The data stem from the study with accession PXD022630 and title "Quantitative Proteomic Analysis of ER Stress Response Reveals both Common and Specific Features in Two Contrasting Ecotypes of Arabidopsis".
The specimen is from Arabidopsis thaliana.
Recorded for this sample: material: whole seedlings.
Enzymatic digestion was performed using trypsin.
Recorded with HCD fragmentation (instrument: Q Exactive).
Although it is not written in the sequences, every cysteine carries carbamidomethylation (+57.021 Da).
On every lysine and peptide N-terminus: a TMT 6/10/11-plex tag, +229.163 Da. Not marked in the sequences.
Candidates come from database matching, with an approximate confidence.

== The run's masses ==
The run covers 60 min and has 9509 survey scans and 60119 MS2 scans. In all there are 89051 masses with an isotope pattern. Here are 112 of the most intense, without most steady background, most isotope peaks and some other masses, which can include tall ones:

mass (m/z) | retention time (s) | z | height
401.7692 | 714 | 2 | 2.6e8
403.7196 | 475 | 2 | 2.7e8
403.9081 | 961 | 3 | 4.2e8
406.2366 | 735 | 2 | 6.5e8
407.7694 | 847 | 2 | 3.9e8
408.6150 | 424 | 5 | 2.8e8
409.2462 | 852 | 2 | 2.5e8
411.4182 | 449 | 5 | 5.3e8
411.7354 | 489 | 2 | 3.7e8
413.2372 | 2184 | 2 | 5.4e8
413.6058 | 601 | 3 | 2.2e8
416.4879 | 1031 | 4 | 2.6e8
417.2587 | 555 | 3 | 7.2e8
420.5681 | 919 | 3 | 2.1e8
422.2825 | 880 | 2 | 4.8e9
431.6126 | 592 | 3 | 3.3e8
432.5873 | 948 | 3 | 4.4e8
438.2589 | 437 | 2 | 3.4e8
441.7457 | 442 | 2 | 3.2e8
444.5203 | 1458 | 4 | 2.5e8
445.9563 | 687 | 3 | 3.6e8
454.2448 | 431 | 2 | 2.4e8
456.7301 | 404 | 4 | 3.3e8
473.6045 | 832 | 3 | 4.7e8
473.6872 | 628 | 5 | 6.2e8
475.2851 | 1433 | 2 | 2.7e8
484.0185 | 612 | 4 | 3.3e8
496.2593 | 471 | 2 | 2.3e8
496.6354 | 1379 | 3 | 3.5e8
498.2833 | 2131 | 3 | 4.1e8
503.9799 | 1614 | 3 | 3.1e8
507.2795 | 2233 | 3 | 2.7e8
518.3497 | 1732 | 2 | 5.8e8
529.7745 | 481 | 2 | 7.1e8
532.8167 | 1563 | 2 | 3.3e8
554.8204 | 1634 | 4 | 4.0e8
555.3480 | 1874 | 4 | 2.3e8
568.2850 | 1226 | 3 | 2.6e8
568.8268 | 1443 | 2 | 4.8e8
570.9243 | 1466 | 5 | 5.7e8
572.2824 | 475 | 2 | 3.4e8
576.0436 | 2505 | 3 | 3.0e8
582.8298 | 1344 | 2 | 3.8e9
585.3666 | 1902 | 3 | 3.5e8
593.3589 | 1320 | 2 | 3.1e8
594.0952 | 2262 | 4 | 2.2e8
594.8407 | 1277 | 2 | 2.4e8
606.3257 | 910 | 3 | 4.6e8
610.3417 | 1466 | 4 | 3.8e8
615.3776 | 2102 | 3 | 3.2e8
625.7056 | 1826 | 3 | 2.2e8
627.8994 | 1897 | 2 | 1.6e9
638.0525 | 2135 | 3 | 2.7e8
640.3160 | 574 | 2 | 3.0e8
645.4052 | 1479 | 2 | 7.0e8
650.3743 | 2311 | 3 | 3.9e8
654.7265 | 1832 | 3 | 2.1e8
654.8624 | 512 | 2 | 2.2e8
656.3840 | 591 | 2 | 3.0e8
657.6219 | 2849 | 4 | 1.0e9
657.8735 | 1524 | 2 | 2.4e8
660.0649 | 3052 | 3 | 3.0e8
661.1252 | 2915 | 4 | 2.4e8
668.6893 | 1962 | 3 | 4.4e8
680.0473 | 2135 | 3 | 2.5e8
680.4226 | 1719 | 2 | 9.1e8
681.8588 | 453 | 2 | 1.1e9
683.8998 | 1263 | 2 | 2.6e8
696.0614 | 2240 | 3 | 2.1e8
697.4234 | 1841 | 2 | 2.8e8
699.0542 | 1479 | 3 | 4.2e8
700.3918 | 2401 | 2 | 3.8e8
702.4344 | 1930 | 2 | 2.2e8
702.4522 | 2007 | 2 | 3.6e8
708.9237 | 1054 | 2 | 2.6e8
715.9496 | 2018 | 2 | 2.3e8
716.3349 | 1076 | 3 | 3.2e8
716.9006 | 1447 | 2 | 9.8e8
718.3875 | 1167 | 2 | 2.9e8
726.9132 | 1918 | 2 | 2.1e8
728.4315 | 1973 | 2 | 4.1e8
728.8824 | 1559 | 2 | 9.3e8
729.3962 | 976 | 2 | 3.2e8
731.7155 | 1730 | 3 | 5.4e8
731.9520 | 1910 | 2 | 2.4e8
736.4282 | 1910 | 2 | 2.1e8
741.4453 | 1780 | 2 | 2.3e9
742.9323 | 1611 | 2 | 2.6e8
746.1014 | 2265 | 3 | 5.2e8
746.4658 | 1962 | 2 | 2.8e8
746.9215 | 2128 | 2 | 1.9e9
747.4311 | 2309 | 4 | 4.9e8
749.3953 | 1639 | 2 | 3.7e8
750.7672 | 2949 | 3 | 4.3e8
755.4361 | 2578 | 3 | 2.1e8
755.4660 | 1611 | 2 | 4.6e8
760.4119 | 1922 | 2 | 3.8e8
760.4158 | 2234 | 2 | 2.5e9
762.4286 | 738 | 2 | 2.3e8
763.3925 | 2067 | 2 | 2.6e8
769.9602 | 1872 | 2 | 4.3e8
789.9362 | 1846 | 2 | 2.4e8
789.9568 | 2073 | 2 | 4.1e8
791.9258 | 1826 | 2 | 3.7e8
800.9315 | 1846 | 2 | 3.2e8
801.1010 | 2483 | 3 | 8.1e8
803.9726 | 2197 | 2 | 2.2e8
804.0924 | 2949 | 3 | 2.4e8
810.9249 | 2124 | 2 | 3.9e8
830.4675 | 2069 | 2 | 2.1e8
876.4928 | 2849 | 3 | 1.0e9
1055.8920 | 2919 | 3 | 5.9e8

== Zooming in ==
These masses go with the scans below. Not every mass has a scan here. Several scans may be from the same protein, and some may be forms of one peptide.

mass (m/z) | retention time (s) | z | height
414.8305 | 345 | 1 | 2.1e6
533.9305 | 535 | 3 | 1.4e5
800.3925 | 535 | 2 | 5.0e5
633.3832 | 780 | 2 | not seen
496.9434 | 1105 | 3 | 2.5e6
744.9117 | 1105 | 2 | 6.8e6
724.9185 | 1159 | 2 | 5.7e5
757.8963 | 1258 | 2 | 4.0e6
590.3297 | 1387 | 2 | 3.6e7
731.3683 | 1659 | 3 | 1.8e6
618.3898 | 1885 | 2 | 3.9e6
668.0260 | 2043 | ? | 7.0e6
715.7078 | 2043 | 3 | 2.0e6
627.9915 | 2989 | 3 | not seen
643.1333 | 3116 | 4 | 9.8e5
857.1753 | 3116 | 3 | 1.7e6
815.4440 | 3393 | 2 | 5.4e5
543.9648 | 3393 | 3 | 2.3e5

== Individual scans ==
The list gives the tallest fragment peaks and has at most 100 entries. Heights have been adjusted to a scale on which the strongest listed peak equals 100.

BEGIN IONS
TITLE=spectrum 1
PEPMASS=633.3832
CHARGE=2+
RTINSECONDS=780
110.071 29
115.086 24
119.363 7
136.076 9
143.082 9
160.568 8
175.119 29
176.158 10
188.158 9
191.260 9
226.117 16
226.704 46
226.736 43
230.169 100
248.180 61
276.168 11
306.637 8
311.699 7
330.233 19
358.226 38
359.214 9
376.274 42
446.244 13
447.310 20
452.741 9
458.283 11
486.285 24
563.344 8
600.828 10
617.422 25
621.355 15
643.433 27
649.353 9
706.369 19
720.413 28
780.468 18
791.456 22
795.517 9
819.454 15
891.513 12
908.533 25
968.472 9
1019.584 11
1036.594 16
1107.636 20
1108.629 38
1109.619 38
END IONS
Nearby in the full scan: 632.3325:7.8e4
Proposed peptide: QQYGLAK [almost certain, 99%]
Identified fragments: 136.076 -> imm(Y), 230.169 -> tag ion, 330.233 -> a1, 358.226 -> b1, 376.274 -> y1, 447.310 -> y2, 458.283 -> a2, 486.285 -> b2, 617.422 -> y4, 621.355 -> a3, 649.353 -> b3, 706.369 -> b4, 780.468 -> y5, 791.456 -> a5, 819.454 -> b5, 891.513 -> y6-17, 908.533 -> y6

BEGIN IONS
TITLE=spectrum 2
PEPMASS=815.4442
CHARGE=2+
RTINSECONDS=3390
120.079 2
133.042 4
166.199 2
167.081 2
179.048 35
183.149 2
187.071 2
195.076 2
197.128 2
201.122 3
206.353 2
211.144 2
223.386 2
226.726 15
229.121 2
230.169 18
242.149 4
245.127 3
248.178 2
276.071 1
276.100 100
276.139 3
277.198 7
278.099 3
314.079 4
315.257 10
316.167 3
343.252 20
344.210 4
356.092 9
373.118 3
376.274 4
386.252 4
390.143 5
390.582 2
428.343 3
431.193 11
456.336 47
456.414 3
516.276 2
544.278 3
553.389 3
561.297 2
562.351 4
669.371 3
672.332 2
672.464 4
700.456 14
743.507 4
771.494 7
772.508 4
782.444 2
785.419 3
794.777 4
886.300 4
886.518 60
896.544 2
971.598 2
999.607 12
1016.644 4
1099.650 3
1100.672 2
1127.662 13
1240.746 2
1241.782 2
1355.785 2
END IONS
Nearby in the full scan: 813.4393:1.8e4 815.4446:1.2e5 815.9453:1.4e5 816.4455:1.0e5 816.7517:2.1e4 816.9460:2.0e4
Proposed peptide: ILPFADLQLNPC [almost certain, 99%]
Identified fragments: 120.079 -> imm(F), 133.042 -> imm(C(cam)), 179.048 -> y1, 183.149 -> internal-LP-28, 187.071 -> internal-AD, 201.122 -> internal-DL-28, 211.144 -> internal-LP, 229.121 -> internal-DL, 230.169 -> tag ion, 242.149 -> internal-LQ, 245.127 -> internal-PF, 276.100 -> y2, 315.257 -> a1, 316.167 -> internal-PFA, 343.252 -> b1, 373.118 -> y3-17, 390.143 -> y3, 428.343 -> a2, 431.193 -> internal-PFAD, 456.336 -> b2, 544.278 -> internal-PFADL, 553.389 -> b3, 672.332 -> internal-PFADLQ, 672.464 -> a4, 700.456 -> b4, 743.507 -> a5, 771.494 -> b5, 772.508 -> b5 isotope, 886.518 -> b6, 971.598 -> a7, 999.607 -> b7, 1127.662 -> b8, 1240.746 -> b9

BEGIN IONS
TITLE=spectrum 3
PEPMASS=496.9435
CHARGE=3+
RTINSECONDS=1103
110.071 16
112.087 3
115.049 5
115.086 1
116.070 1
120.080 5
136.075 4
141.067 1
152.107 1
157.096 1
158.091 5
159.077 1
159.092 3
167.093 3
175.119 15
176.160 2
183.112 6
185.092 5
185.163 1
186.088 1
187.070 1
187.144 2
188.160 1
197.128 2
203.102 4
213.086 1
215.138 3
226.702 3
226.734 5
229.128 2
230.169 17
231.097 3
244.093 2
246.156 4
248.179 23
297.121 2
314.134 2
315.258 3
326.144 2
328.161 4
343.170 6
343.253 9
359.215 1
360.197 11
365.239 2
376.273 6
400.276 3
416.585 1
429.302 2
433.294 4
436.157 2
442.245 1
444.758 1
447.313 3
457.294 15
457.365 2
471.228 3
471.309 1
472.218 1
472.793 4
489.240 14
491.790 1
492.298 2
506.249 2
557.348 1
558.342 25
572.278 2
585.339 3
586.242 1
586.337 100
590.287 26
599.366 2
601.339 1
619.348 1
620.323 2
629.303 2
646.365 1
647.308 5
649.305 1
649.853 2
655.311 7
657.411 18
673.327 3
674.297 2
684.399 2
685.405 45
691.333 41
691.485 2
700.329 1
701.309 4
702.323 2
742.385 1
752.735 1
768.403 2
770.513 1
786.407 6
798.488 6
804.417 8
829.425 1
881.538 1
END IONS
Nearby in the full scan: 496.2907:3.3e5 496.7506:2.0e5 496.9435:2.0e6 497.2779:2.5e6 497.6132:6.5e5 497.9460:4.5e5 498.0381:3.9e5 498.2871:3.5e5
Proposed peptide: LGGEVLTTENAR [almost certain, 99%]
Identified fragments: 112.087 -> imm(R-17), 115.049 -> internal-GG, 158.091 -> y1-17, 159.077 -> internal-GE-28, 175.119 -> y1, 185.092 -> internal-TT-18, 186.088 -> internal-NA, 187.070 -> internal-GE, 187.144 -> internal-LT-28, 197.128 -> internal-LT-18, 203.102 -> internal-TT, 213.086 -> internal-TE-18, 215.138 -> internal-LT, 229.128 -> y2-17, 230.169 -> tag ion, 231.097 -> internal-TE, 244.093 -> internal-EN, 246.156 -> y2, 315.258 -> a1, 343.170 -> y3-17, 343.253 -> b1, 360.197 -> y3, 400.276 -> b2, 429.302 -> a3, 457.294 -> b3, 471.228 -> y4-18, 489.240 -> y4, 558.342 -> a4, 572.278 -> y5-18, 586.337 -> b4, 590.287 -> y5, 657.411 -> a5, 673.327 -> y6-18, 685.405 -> b5, 691.333 -> y6, 786.407 -> y7-18, 798.488 -> b6, 804.417 -> y7

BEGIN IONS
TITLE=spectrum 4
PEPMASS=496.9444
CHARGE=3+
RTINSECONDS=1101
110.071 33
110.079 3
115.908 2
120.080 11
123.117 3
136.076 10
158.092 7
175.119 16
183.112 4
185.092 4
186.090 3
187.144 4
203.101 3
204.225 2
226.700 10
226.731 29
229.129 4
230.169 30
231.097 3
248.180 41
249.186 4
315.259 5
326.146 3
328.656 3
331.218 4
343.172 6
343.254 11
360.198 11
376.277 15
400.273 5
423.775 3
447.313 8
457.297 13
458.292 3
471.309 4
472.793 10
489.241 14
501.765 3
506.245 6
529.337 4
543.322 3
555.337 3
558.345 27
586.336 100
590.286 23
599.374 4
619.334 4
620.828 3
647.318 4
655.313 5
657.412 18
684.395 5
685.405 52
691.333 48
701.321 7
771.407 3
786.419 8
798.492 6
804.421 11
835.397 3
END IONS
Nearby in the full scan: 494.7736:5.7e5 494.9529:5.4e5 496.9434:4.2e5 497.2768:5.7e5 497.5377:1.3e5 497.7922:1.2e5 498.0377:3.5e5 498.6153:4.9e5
Same precursor as scan 3 and at about the same time. Recurring here: scan 3's b5, b6, y1, y3, y4, y5, y6 and y7.
Proposed peptide: LGGEVLTTENAR [almost certain, 99%]
Identified fragments: 158.092 -> y1-17, 175.119 -> y1, 185.092 -> internal-TT-18, 186.090 -> internal-NA, 203.101 -> internal-TT, 229.129 -> y2-17, 230.169 -> tag ion, 231.097 -> internal-TE, 315.259 -> a1, 343.172 -> y3-17, 343.254 -> b1, 360.198 -> y3, 400.273 -> b2, 457.297 -> b3, 489.241 -> y4, 558.345 -> a4, 586.336 -> b4, 590.286 -> y5, 657.412 -> a5, 685.405 -> b5, 691.333 -> y6, 786.419 -> y7-18, 798.492 -> b6, 804.421 -> y7

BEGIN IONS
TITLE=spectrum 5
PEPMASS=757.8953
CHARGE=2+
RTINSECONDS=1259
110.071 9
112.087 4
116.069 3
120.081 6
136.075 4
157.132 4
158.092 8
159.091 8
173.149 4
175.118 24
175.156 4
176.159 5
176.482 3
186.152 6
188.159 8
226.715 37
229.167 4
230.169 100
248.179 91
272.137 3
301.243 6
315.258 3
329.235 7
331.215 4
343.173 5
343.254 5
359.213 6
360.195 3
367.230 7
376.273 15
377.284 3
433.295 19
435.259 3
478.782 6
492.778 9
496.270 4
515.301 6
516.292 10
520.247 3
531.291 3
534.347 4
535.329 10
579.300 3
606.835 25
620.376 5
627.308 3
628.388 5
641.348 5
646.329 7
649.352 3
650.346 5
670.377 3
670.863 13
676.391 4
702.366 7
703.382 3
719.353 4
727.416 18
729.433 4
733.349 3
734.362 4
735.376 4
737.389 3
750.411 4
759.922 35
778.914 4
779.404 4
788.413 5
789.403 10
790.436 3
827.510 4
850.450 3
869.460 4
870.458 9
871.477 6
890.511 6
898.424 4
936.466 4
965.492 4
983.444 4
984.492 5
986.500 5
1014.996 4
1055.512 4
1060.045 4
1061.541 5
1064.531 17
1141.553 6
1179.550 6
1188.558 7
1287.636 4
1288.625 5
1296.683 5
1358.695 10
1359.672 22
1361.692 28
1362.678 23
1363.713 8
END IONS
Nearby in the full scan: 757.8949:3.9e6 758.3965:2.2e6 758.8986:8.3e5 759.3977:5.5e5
Proposed peptide: VSDDSYWGK [highly likely, 90%]
Identified fragments: 136.075 -> imm(Y), 159.091 -> imm(W), 230.169 -> tag ion, 301.243 -> a1, 329.235 -> b1, 376.273 -> y1, 433.295 -> y2, 531.291 -> b3, 646.329 -> b4, 733.349 -> b5, 869.460 -> y5, 984.492 -> y6

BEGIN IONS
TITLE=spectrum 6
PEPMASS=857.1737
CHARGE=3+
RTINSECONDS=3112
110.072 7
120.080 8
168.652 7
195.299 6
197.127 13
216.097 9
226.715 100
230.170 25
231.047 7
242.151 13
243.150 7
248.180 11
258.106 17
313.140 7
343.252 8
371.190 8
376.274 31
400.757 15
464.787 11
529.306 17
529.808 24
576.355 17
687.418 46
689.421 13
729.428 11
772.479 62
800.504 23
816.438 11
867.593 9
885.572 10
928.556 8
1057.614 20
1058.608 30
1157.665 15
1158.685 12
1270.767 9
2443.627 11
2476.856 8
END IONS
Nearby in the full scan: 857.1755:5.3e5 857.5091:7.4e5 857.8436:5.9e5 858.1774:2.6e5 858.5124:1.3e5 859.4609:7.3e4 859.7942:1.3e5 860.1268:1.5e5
Proposed peptide: LSSGLLQEVIVTNTLPVAEK [highly likely, 90%]
Identified fragments: 230.170 -> tag ion, 343.252 -> b1, 371.190 -> internal-LQE, 376.274 -> y1, 576.355 -> y3, 687.418 -> b5, 772.479 -> y5, 800.504 -> b6, 885.572 -> y6, 928.556 -> b7, 1057.614 -> b8

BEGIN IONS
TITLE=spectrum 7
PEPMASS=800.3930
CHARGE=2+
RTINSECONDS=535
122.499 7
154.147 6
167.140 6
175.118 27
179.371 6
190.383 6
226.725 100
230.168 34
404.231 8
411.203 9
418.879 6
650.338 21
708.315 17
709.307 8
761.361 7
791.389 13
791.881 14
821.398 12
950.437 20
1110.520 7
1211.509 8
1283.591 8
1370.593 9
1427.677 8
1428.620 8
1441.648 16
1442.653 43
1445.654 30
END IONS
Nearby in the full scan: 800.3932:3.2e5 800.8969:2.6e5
Proposed peptide: SSSGCLESSSITR [almost certain, 99%]
Identified fragments: 175.118 -> y1, 230.168 -> tag ion, 404.231 -> b2, 650.338 -> y6, 708.315 -> b5, 709.307 -> b5 isotope, 791.389 -> prec-18(2+), 791.881 -> prec-17(2+), 821.398 -> b6, 950.437 -> b7, 1283.591 -> y12

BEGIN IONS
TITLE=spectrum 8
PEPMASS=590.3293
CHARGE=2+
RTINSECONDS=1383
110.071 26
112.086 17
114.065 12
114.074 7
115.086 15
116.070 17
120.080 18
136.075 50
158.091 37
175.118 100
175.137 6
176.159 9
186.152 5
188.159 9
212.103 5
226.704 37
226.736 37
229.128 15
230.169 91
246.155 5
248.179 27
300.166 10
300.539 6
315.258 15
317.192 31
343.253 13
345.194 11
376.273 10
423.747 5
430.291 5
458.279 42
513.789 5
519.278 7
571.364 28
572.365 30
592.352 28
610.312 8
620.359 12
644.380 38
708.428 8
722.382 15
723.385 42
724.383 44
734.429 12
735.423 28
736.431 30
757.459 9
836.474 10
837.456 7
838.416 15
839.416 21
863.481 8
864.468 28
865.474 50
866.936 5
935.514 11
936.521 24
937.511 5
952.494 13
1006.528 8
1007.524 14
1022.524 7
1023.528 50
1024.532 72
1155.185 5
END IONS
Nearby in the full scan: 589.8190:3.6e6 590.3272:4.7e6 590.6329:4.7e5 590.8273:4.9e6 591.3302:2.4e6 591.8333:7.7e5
Proposed peptide: LDLYEAAR [almost certain, 99%]
Identified fragments: 112.086 -> imm(R-17), 136.075 -> imm(Y), 158.091 -> y1-17, 175.118 -> y1, 229.128 -> y2-17, 230.169 -> tag ion, 246.155 -> y2, 300.166 -> y3-17, 315.258 -> a1, 317.192 -> y3, 343.253 -> b1, 458.279 -> b2, 571.364 -> b3, 722.382 -> y6, 734.429 -> b4

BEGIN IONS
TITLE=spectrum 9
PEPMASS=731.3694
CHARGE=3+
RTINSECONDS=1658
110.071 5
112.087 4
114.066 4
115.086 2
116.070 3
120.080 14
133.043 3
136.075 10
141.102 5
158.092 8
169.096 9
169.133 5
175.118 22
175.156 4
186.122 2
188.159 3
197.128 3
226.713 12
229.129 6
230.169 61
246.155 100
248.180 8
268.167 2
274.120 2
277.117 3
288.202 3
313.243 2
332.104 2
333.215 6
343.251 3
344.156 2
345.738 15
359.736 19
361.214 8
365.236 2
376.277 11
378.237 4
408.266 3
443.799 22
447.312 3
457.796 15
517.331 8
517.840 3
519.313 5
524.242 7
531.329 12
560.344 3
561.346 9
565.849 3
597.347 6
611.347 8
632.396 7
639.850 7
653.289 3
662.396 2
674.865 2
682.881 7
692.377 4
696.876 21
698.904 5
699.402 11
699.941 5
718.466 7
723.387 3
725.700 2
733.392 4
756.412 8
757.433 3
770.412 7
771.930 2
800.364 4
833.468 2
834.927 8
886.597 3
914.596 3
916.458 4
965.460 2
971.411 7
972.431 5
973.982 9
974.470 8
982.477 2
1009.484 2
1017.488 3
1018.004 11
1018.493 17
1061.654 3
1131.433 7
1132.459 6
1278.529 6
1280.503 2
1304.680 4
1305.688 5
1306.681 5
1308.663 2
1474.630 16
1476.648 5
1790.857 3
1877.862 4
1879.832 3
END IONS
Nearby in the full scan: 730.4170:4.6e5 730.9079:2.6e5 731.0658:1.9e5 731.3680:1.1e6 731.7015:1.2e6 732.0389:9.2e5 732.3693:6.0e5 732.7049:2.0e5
Proposed peptide: MKPVFCGNFEYDAR [almost certain, 99%]
Identified fragments: 112.087 -> imm(R-17), 120.080 -> imm(F), 133.043 -> imm(C(cam)), 136.075 -> imm(Y), 158.092 -> y1-17, 169.133 -> internal-PV-28, 175.118 -> y1, 197.128 -> internal-PV, 229.129 -> y2-17, 230.169 -> tag ion, 246.155 -> y2, 277.117 -> internal-FE, 332.104 -> internal-CGN, 333.215 -> a1, 344.156 -> y3-17, 359.736 -> b2(2+), 361.214 -> b1, 408.266 -> b3(2+), 457.796 -> b4(2+), 524.242 -> y4, 531.329 -> b5(2+), 611.347 -> b6(2+), 639.850 -> b7(2+), 653.289 -> y5, 696.876 -> b8(2+), 718.466 -> b2, 725.700 -> prec-17(3+), 770.412 -> b9(2+), 800.364 -> y6, 834.927 -> b10(2+), 886.597 -> a4, 914.596 -> b4, 916.458 -> b11(2+), 965.460 -> b12-17(2+), 971.411 -> y8, 973.982 -> b12(2+), 974.470 -> b12(2+) isotope, 1009.484 -> b13(2+), 1061.654 -> b5, 1131.433 -> y9, 1278.529 -> y10, 1474.630 -> y12

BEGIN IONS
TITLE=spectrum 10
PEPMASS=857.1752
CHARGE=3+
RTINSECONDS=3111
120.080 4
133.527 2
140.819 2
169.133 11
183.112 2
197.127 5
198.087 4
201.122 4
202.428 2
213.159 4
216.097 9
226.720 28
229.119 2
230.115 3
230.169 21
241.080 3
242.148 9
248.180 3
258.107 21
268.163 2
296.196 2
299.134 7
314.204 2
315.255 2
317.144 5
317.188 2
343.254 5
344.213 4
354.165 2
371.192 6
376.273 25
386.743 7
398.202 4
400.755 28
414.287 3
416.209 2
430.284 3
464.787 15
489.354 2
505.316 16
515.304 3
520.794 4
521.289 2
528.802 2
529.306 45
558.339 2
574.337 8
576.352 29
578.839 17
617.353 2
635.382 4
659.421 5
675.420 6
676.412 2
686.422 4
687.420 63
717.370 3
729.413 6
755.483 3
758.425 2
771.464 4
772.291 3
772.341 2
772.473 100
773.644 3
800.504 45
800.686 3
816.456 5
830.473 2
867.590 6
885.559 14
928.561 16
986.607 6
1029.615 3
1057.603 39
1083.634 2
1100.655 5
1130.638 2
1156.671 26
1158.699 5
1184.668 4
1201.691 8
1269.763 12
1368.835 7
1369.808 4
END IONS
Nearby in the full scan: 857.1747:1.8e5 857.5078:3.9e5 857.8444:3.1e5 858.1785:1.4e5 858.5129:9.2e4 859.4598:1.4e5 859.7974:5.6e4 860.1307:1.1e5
The same precursor as scan 6 and at about the same time. Recurring here: that scan's b5, b6, b7, b8, y1, y3, y5 and y6.
Proposed peptide: LSSGLLQEVIVTNTLPVAEK [almost certain, 99%]
Identified fragments: 169.133 -> internal-PV-28, 183.112 -> internal-VT-18, 197.127 -> internal-PV, 198.087 -> internal-TN-18, 201.122 -> internal-VT, 213.159 -> internal-VI, 216.097 -> internal-TN, 229.119 -> internal-EV, 230.115 -> internal-QE-28, 230.169 -> tag ion, 242.148 -> internal-LQ, 258.107 -> internal-QE, 268.163 -> internal-PVA, 296.196 -> internal-IVT-18, 299.134 -> internal-TNT-18, 314.204 -> internal-IVT, 315.255 -> a1, 317.144 -> internal-TNT, 343.254 -> b1, 371.192 -> internal-LQE, 376.273 -> y1, 386.743 -> y5(2+), 416.209 -> internal-VTNT, 430.284 -> b2, 505.316 -> y2, 558.339 -> y3-18, 574.337 -> b4, 576.352 -> y3, 659.421 -> a5, 675.420 -> y4, 687.420 -> b5, 772.473 -> y5, 800.504 -> b6, 885.559 -> y6, 928.561 -> b7, 986.607 -> y7, 1029.615 -> a8, 1057.603 -> b8, 1100.655 -> y8, 1156.671 -> b9, 1184.668 -> y9-17, 1201.691 -> y9, 1269.763 -> b10, 1368.835 -> b11

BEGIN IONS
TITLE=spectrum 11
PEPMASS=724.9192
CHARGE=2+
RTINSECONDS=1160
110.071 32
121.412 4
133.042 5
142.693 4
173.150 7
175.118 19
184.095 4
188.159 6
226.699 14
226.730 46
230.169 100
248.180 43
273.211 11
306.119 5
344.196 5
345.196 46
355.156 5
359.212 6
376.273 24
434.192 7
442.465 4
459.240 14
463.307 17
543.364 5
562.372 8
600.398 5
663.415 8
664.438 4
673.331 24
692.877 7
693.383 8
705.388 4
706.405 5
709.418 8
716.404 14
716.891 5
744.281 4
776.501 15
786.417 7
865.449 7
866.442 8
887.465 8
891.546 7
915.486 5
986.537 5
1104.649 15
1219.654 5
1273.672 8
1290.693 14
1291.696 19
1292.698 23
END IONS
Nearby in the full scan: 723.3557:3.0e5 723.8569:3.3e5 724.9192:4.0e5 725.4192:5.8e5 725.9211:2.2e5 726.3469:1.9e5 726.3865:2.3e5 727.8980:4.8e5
Proposed peptide: N(+0.98)NVDLTVSK [almost certain, 98%]
Identified fragments: 230.169 -> tag ion, 345.196 -> b1, 376.273 -> y1, 459.240 -> b2, 463.307 -> y2, 562.372 -> y3, 663.415 -> y4, 673.331 -> b4, 716.404 -> prec-17(2+), 776.501 -> y5, 786.417 -> b5, 887.465 -> b6, 891.546 -> y6, 986.537 -> b7, 1104.649 -> y8

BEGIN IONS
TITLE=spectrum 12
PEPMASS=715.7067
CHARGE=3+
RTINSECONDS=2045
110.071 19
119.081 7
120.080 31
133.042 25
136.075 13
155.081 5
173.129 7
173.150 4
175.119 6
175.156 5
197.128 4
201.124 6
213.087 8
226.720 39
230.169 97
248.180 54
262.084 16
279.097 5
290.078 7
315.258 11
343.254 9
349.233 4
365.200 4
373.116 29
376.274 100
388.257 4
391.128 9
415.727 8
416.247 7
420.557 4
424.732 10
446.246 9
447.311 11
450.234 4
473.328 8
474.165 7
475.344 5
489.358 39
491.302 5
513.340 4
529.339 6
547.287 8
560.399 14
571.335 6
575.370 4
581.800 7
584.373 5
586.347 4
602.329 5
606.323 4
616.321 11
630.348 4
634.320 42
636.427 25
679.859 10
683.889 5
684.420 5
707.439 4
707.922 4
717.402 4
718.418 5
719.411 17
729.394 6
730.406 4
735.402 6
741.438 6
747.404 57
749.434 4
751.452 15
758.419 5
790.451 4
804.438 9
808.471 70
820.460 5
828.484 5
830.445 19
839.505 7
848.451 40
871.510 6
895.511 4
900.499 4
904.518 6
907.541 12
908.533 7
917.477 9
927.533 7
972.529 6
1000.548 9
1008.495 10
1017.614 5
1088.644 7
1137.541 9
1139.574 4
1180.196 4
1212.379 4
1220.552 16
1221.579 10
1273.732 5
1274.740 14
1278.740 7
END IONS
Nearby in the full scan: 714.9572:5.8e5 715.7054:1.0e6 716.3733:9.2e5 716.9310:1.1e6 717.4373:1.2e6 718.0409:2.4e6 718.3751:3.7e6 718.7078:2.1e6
Proposed peptide: TDTSITCETVGDFIK [almost certain, 99%]
Identified fragments: 120.080 -> imm(F), 133.042 -> imm(C(cam)), 173.129 -> internal-SI-28, 201.124 -> internal-SI, 230.169 -> tag ion, 262.084 -> internal-TC, 290.078 -> internal-CE, 373.116 -> internal-TCE-18, 376.274 -> y1, 391.128 -> internal-TCE, 446.246 -> b2, 489.358 -> y2, 547.287 -> b3, 606.323 -> a4, 634.320 -> b4, 636.427 -> y3, 719.411 -> a5, 729.394 -> b5-18, 730.406 -> b5-18 isotope, 747.404 -> b5, 751.452 -> y4, 790.451 -> y5-18, 808.471 -> y5, 820.460 -> a6, 830.445 -> b6-18, 848.451 -> b6, 907.541 -> y6, 908.533 -> y6 isotope, 1008.495 -> b7, 1137.541 -> b8, 1220.552 -> b9-18
Likely co-fragmented peptide: NLVDSLELHEYINK, 3+, precursor 715.73. Ions: 758.419 -> b5, 871.510 -> b6, 895.511 -> y5, 1000.548 -> b7

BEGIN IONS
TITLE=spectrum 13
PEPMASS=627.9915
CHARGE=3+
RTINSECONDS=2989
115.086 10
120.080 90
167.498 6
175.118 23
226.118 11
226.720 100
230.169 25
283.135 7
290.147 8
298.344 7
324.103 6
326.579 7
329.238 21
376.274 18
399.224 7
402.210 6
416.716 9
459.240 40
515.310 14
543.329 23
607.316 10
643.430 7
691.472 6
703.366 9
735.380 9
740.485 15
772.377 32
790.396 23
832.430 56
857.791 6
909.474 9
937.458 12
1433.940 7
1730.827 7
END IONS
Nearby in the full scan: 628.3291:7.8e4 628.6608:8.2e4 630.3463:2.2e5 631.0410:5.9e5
Proposed peptide: NDPFSFLPQGFLDR [almost certain, 99%]
Identified fragments: 120.080 -> imm(F), 175.118 -> y1, 226.118 -> internal-PQ, 230.169 -> tag ion, 283.135 -> internal-PQG, 290.147 -> y2, 416.716 -> y7(2+), 459.240 -> b2, 607.316 -> y5, 703.366 -> b4, 735.380 -> y6, 772.377 -> b5-18, 790.396 -> b5, 832.430 -> y7, 909.474 -> a6, 937.458 -> b6

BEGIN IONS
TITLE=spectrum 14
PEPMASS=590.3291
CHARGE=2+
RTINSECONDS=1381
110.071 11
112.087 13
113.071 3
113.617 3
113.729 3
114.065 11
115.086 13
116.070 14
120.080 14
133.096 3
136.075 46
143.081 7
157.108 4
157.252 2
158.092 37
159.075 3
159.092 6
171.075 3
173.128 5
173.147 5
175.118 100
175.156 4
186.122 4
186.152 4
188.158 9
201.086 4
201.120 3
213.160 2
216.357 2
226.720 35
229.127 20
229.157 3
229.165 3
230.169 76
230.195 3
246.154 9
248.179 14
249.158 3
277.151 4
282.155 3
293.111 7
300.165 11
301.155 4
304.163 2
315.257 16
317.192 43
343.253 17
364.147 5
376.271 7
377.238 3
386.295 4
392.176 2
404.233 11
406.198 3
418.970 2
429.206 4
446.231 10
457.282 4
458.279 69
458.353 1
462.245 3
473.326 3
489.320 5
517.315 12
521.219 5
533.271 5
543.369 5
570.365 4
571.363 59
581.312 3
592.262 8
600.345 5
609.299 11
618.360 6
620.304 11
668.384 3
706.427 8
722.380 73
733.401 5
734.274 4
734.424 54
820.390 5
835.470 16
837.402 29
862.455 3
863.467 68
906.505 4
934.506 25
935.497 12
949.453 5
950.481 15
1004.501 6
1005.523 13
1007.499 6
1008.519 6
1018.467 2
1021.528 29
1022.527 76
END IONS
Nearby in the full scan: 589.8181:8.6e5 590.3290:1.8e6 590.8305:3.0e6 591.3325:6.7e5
Same precursor as scan 8 and at about the same time. The peaks in common include scan 8's b1, b2, b3, b4, y1, y2, y3 and y6.
Proposed peptide: LDLYEAAR [almost certain, 99%]
Identified fragments: 112.087 -> imm(R-17), 115.086 -> internal-AA-28, 136.075 -> imm(Y), 143.081 -> internal-AA, 157.108 -> y1-18, 158.092 -> y1-17, 159.092 -> y1-17 isotope, 175.118 -> y1, 201.086 -> internal-EA, 229.127 -> y2-17, 230.169 -> tag ion, 246.154 -> y2, 249.158 -> internal-LY-28, 277.151 -> internal-LY, 293.111 -> internal-YE, 300.165 -> y3-17, 315.257 -> a1, 317.192 -> y3, 343.253 -> b1, 364.147 -> internal-YEA, 392.176 -> internal-DLY, 406.198 -> internal-LYE, 429.206 -> y4-17, 446.231 -> y4, 458.279 -> b2, 521.219 -> internal-DLYE, 543.369 -> a3, 571.363 -> b3, 592.262 -> y5-17, 609.299 -> y5, 706.427 -> a4, 722.380 -> y6, 734.424 -> b4, 820.390 -> y7-17, 835.470 -> a5, 837.402 -> y7, 863.467 -> b5, 906.505 -> a6, 934.506 -> b6, 935.497 -> b6 isotope

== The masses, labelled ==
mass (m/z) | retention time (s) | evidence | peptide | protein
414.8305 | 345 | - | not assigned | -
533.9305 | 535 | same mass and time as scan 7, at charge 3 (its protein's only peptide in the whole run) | SSSGCLESSSITR | BZIP domain-containing protein (A0A5S9XQ51) (rests on one peptide)
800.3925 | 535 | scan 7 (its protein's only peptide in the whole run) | SSSGCLESSSITR | BZIP domain-containing protein (A0A5S9XQ51) (rests on one peptide)
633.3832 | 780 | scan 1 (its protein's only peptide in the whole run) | QQYGLAK | hypothetical protein (A0A178UAU4) (rests on one peptide)
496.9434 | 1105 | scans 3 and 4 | LGGEVLTTENAR | aspartate carbamoyltransferase (A0A178VJE3)
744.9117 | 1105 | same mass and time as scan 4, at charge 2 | LGGEVLTTENAR | aspartate carbamoyltransferase (A0A178VJE3)
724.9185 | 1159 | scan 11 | N(+0.98)NVDLTVSK | beta-galactosidase (A0A7G2EWN3)
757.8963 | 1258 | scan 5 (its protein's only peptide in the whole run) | VSDDSYWGK | TET3 (rests on one peptide)
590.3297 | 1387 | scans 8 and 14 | LDLYEAAR | aspartate carbamoyltransferase (A0A178VJE3)
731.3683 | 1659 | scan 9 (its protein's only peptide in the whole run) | MKPVFCGNFEYDAR | RS40 (or a close relative) (rests on one peptide)
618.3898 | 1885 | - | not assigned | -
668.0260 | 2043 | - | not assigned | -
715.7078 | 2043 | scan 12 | TDTSITCETVGDFIK | beta-galactosidase (A0A7G2EWN3)
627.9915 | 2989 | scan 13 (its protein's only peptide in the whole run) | NDPFSFLPQGFLDR | UGT72B3 (rests on one peptide)
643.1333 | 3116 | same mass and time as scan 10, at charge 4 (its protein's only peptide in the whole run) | LSSGLLQEVIVTNTLPVAEK | PRS2 (rests on one peptide)
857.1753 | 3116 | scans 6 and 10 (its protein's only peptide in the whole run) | LSSGLLQEVIVTNTLPVAEK | PRS2 (rests on one peptide)
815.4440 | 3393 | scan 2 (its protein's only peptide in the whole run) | ILPFADLQLNPC | BCAT4 (rests on one peptide)
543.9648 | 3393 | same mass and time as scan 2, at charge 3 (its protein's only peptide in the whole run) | ILPFADLQLNPC | BCAT4 (rests on one peptide)

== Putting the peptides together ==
- Scans 3, 4, 8 and 14: 2 peptides of aspartate carbamoyltransferase (AXX17_At3g21670, A0A178VJE3). These scans cover residues 148-159 and 320-327 of its 390 residues.
- Scans 11 and 12: 2 peptides of beta-galactosidase (AT9943_LOCUS13609, A0A7G2EWN3). These scans cover residues 89-97 and 827-841 of its 1361 residues.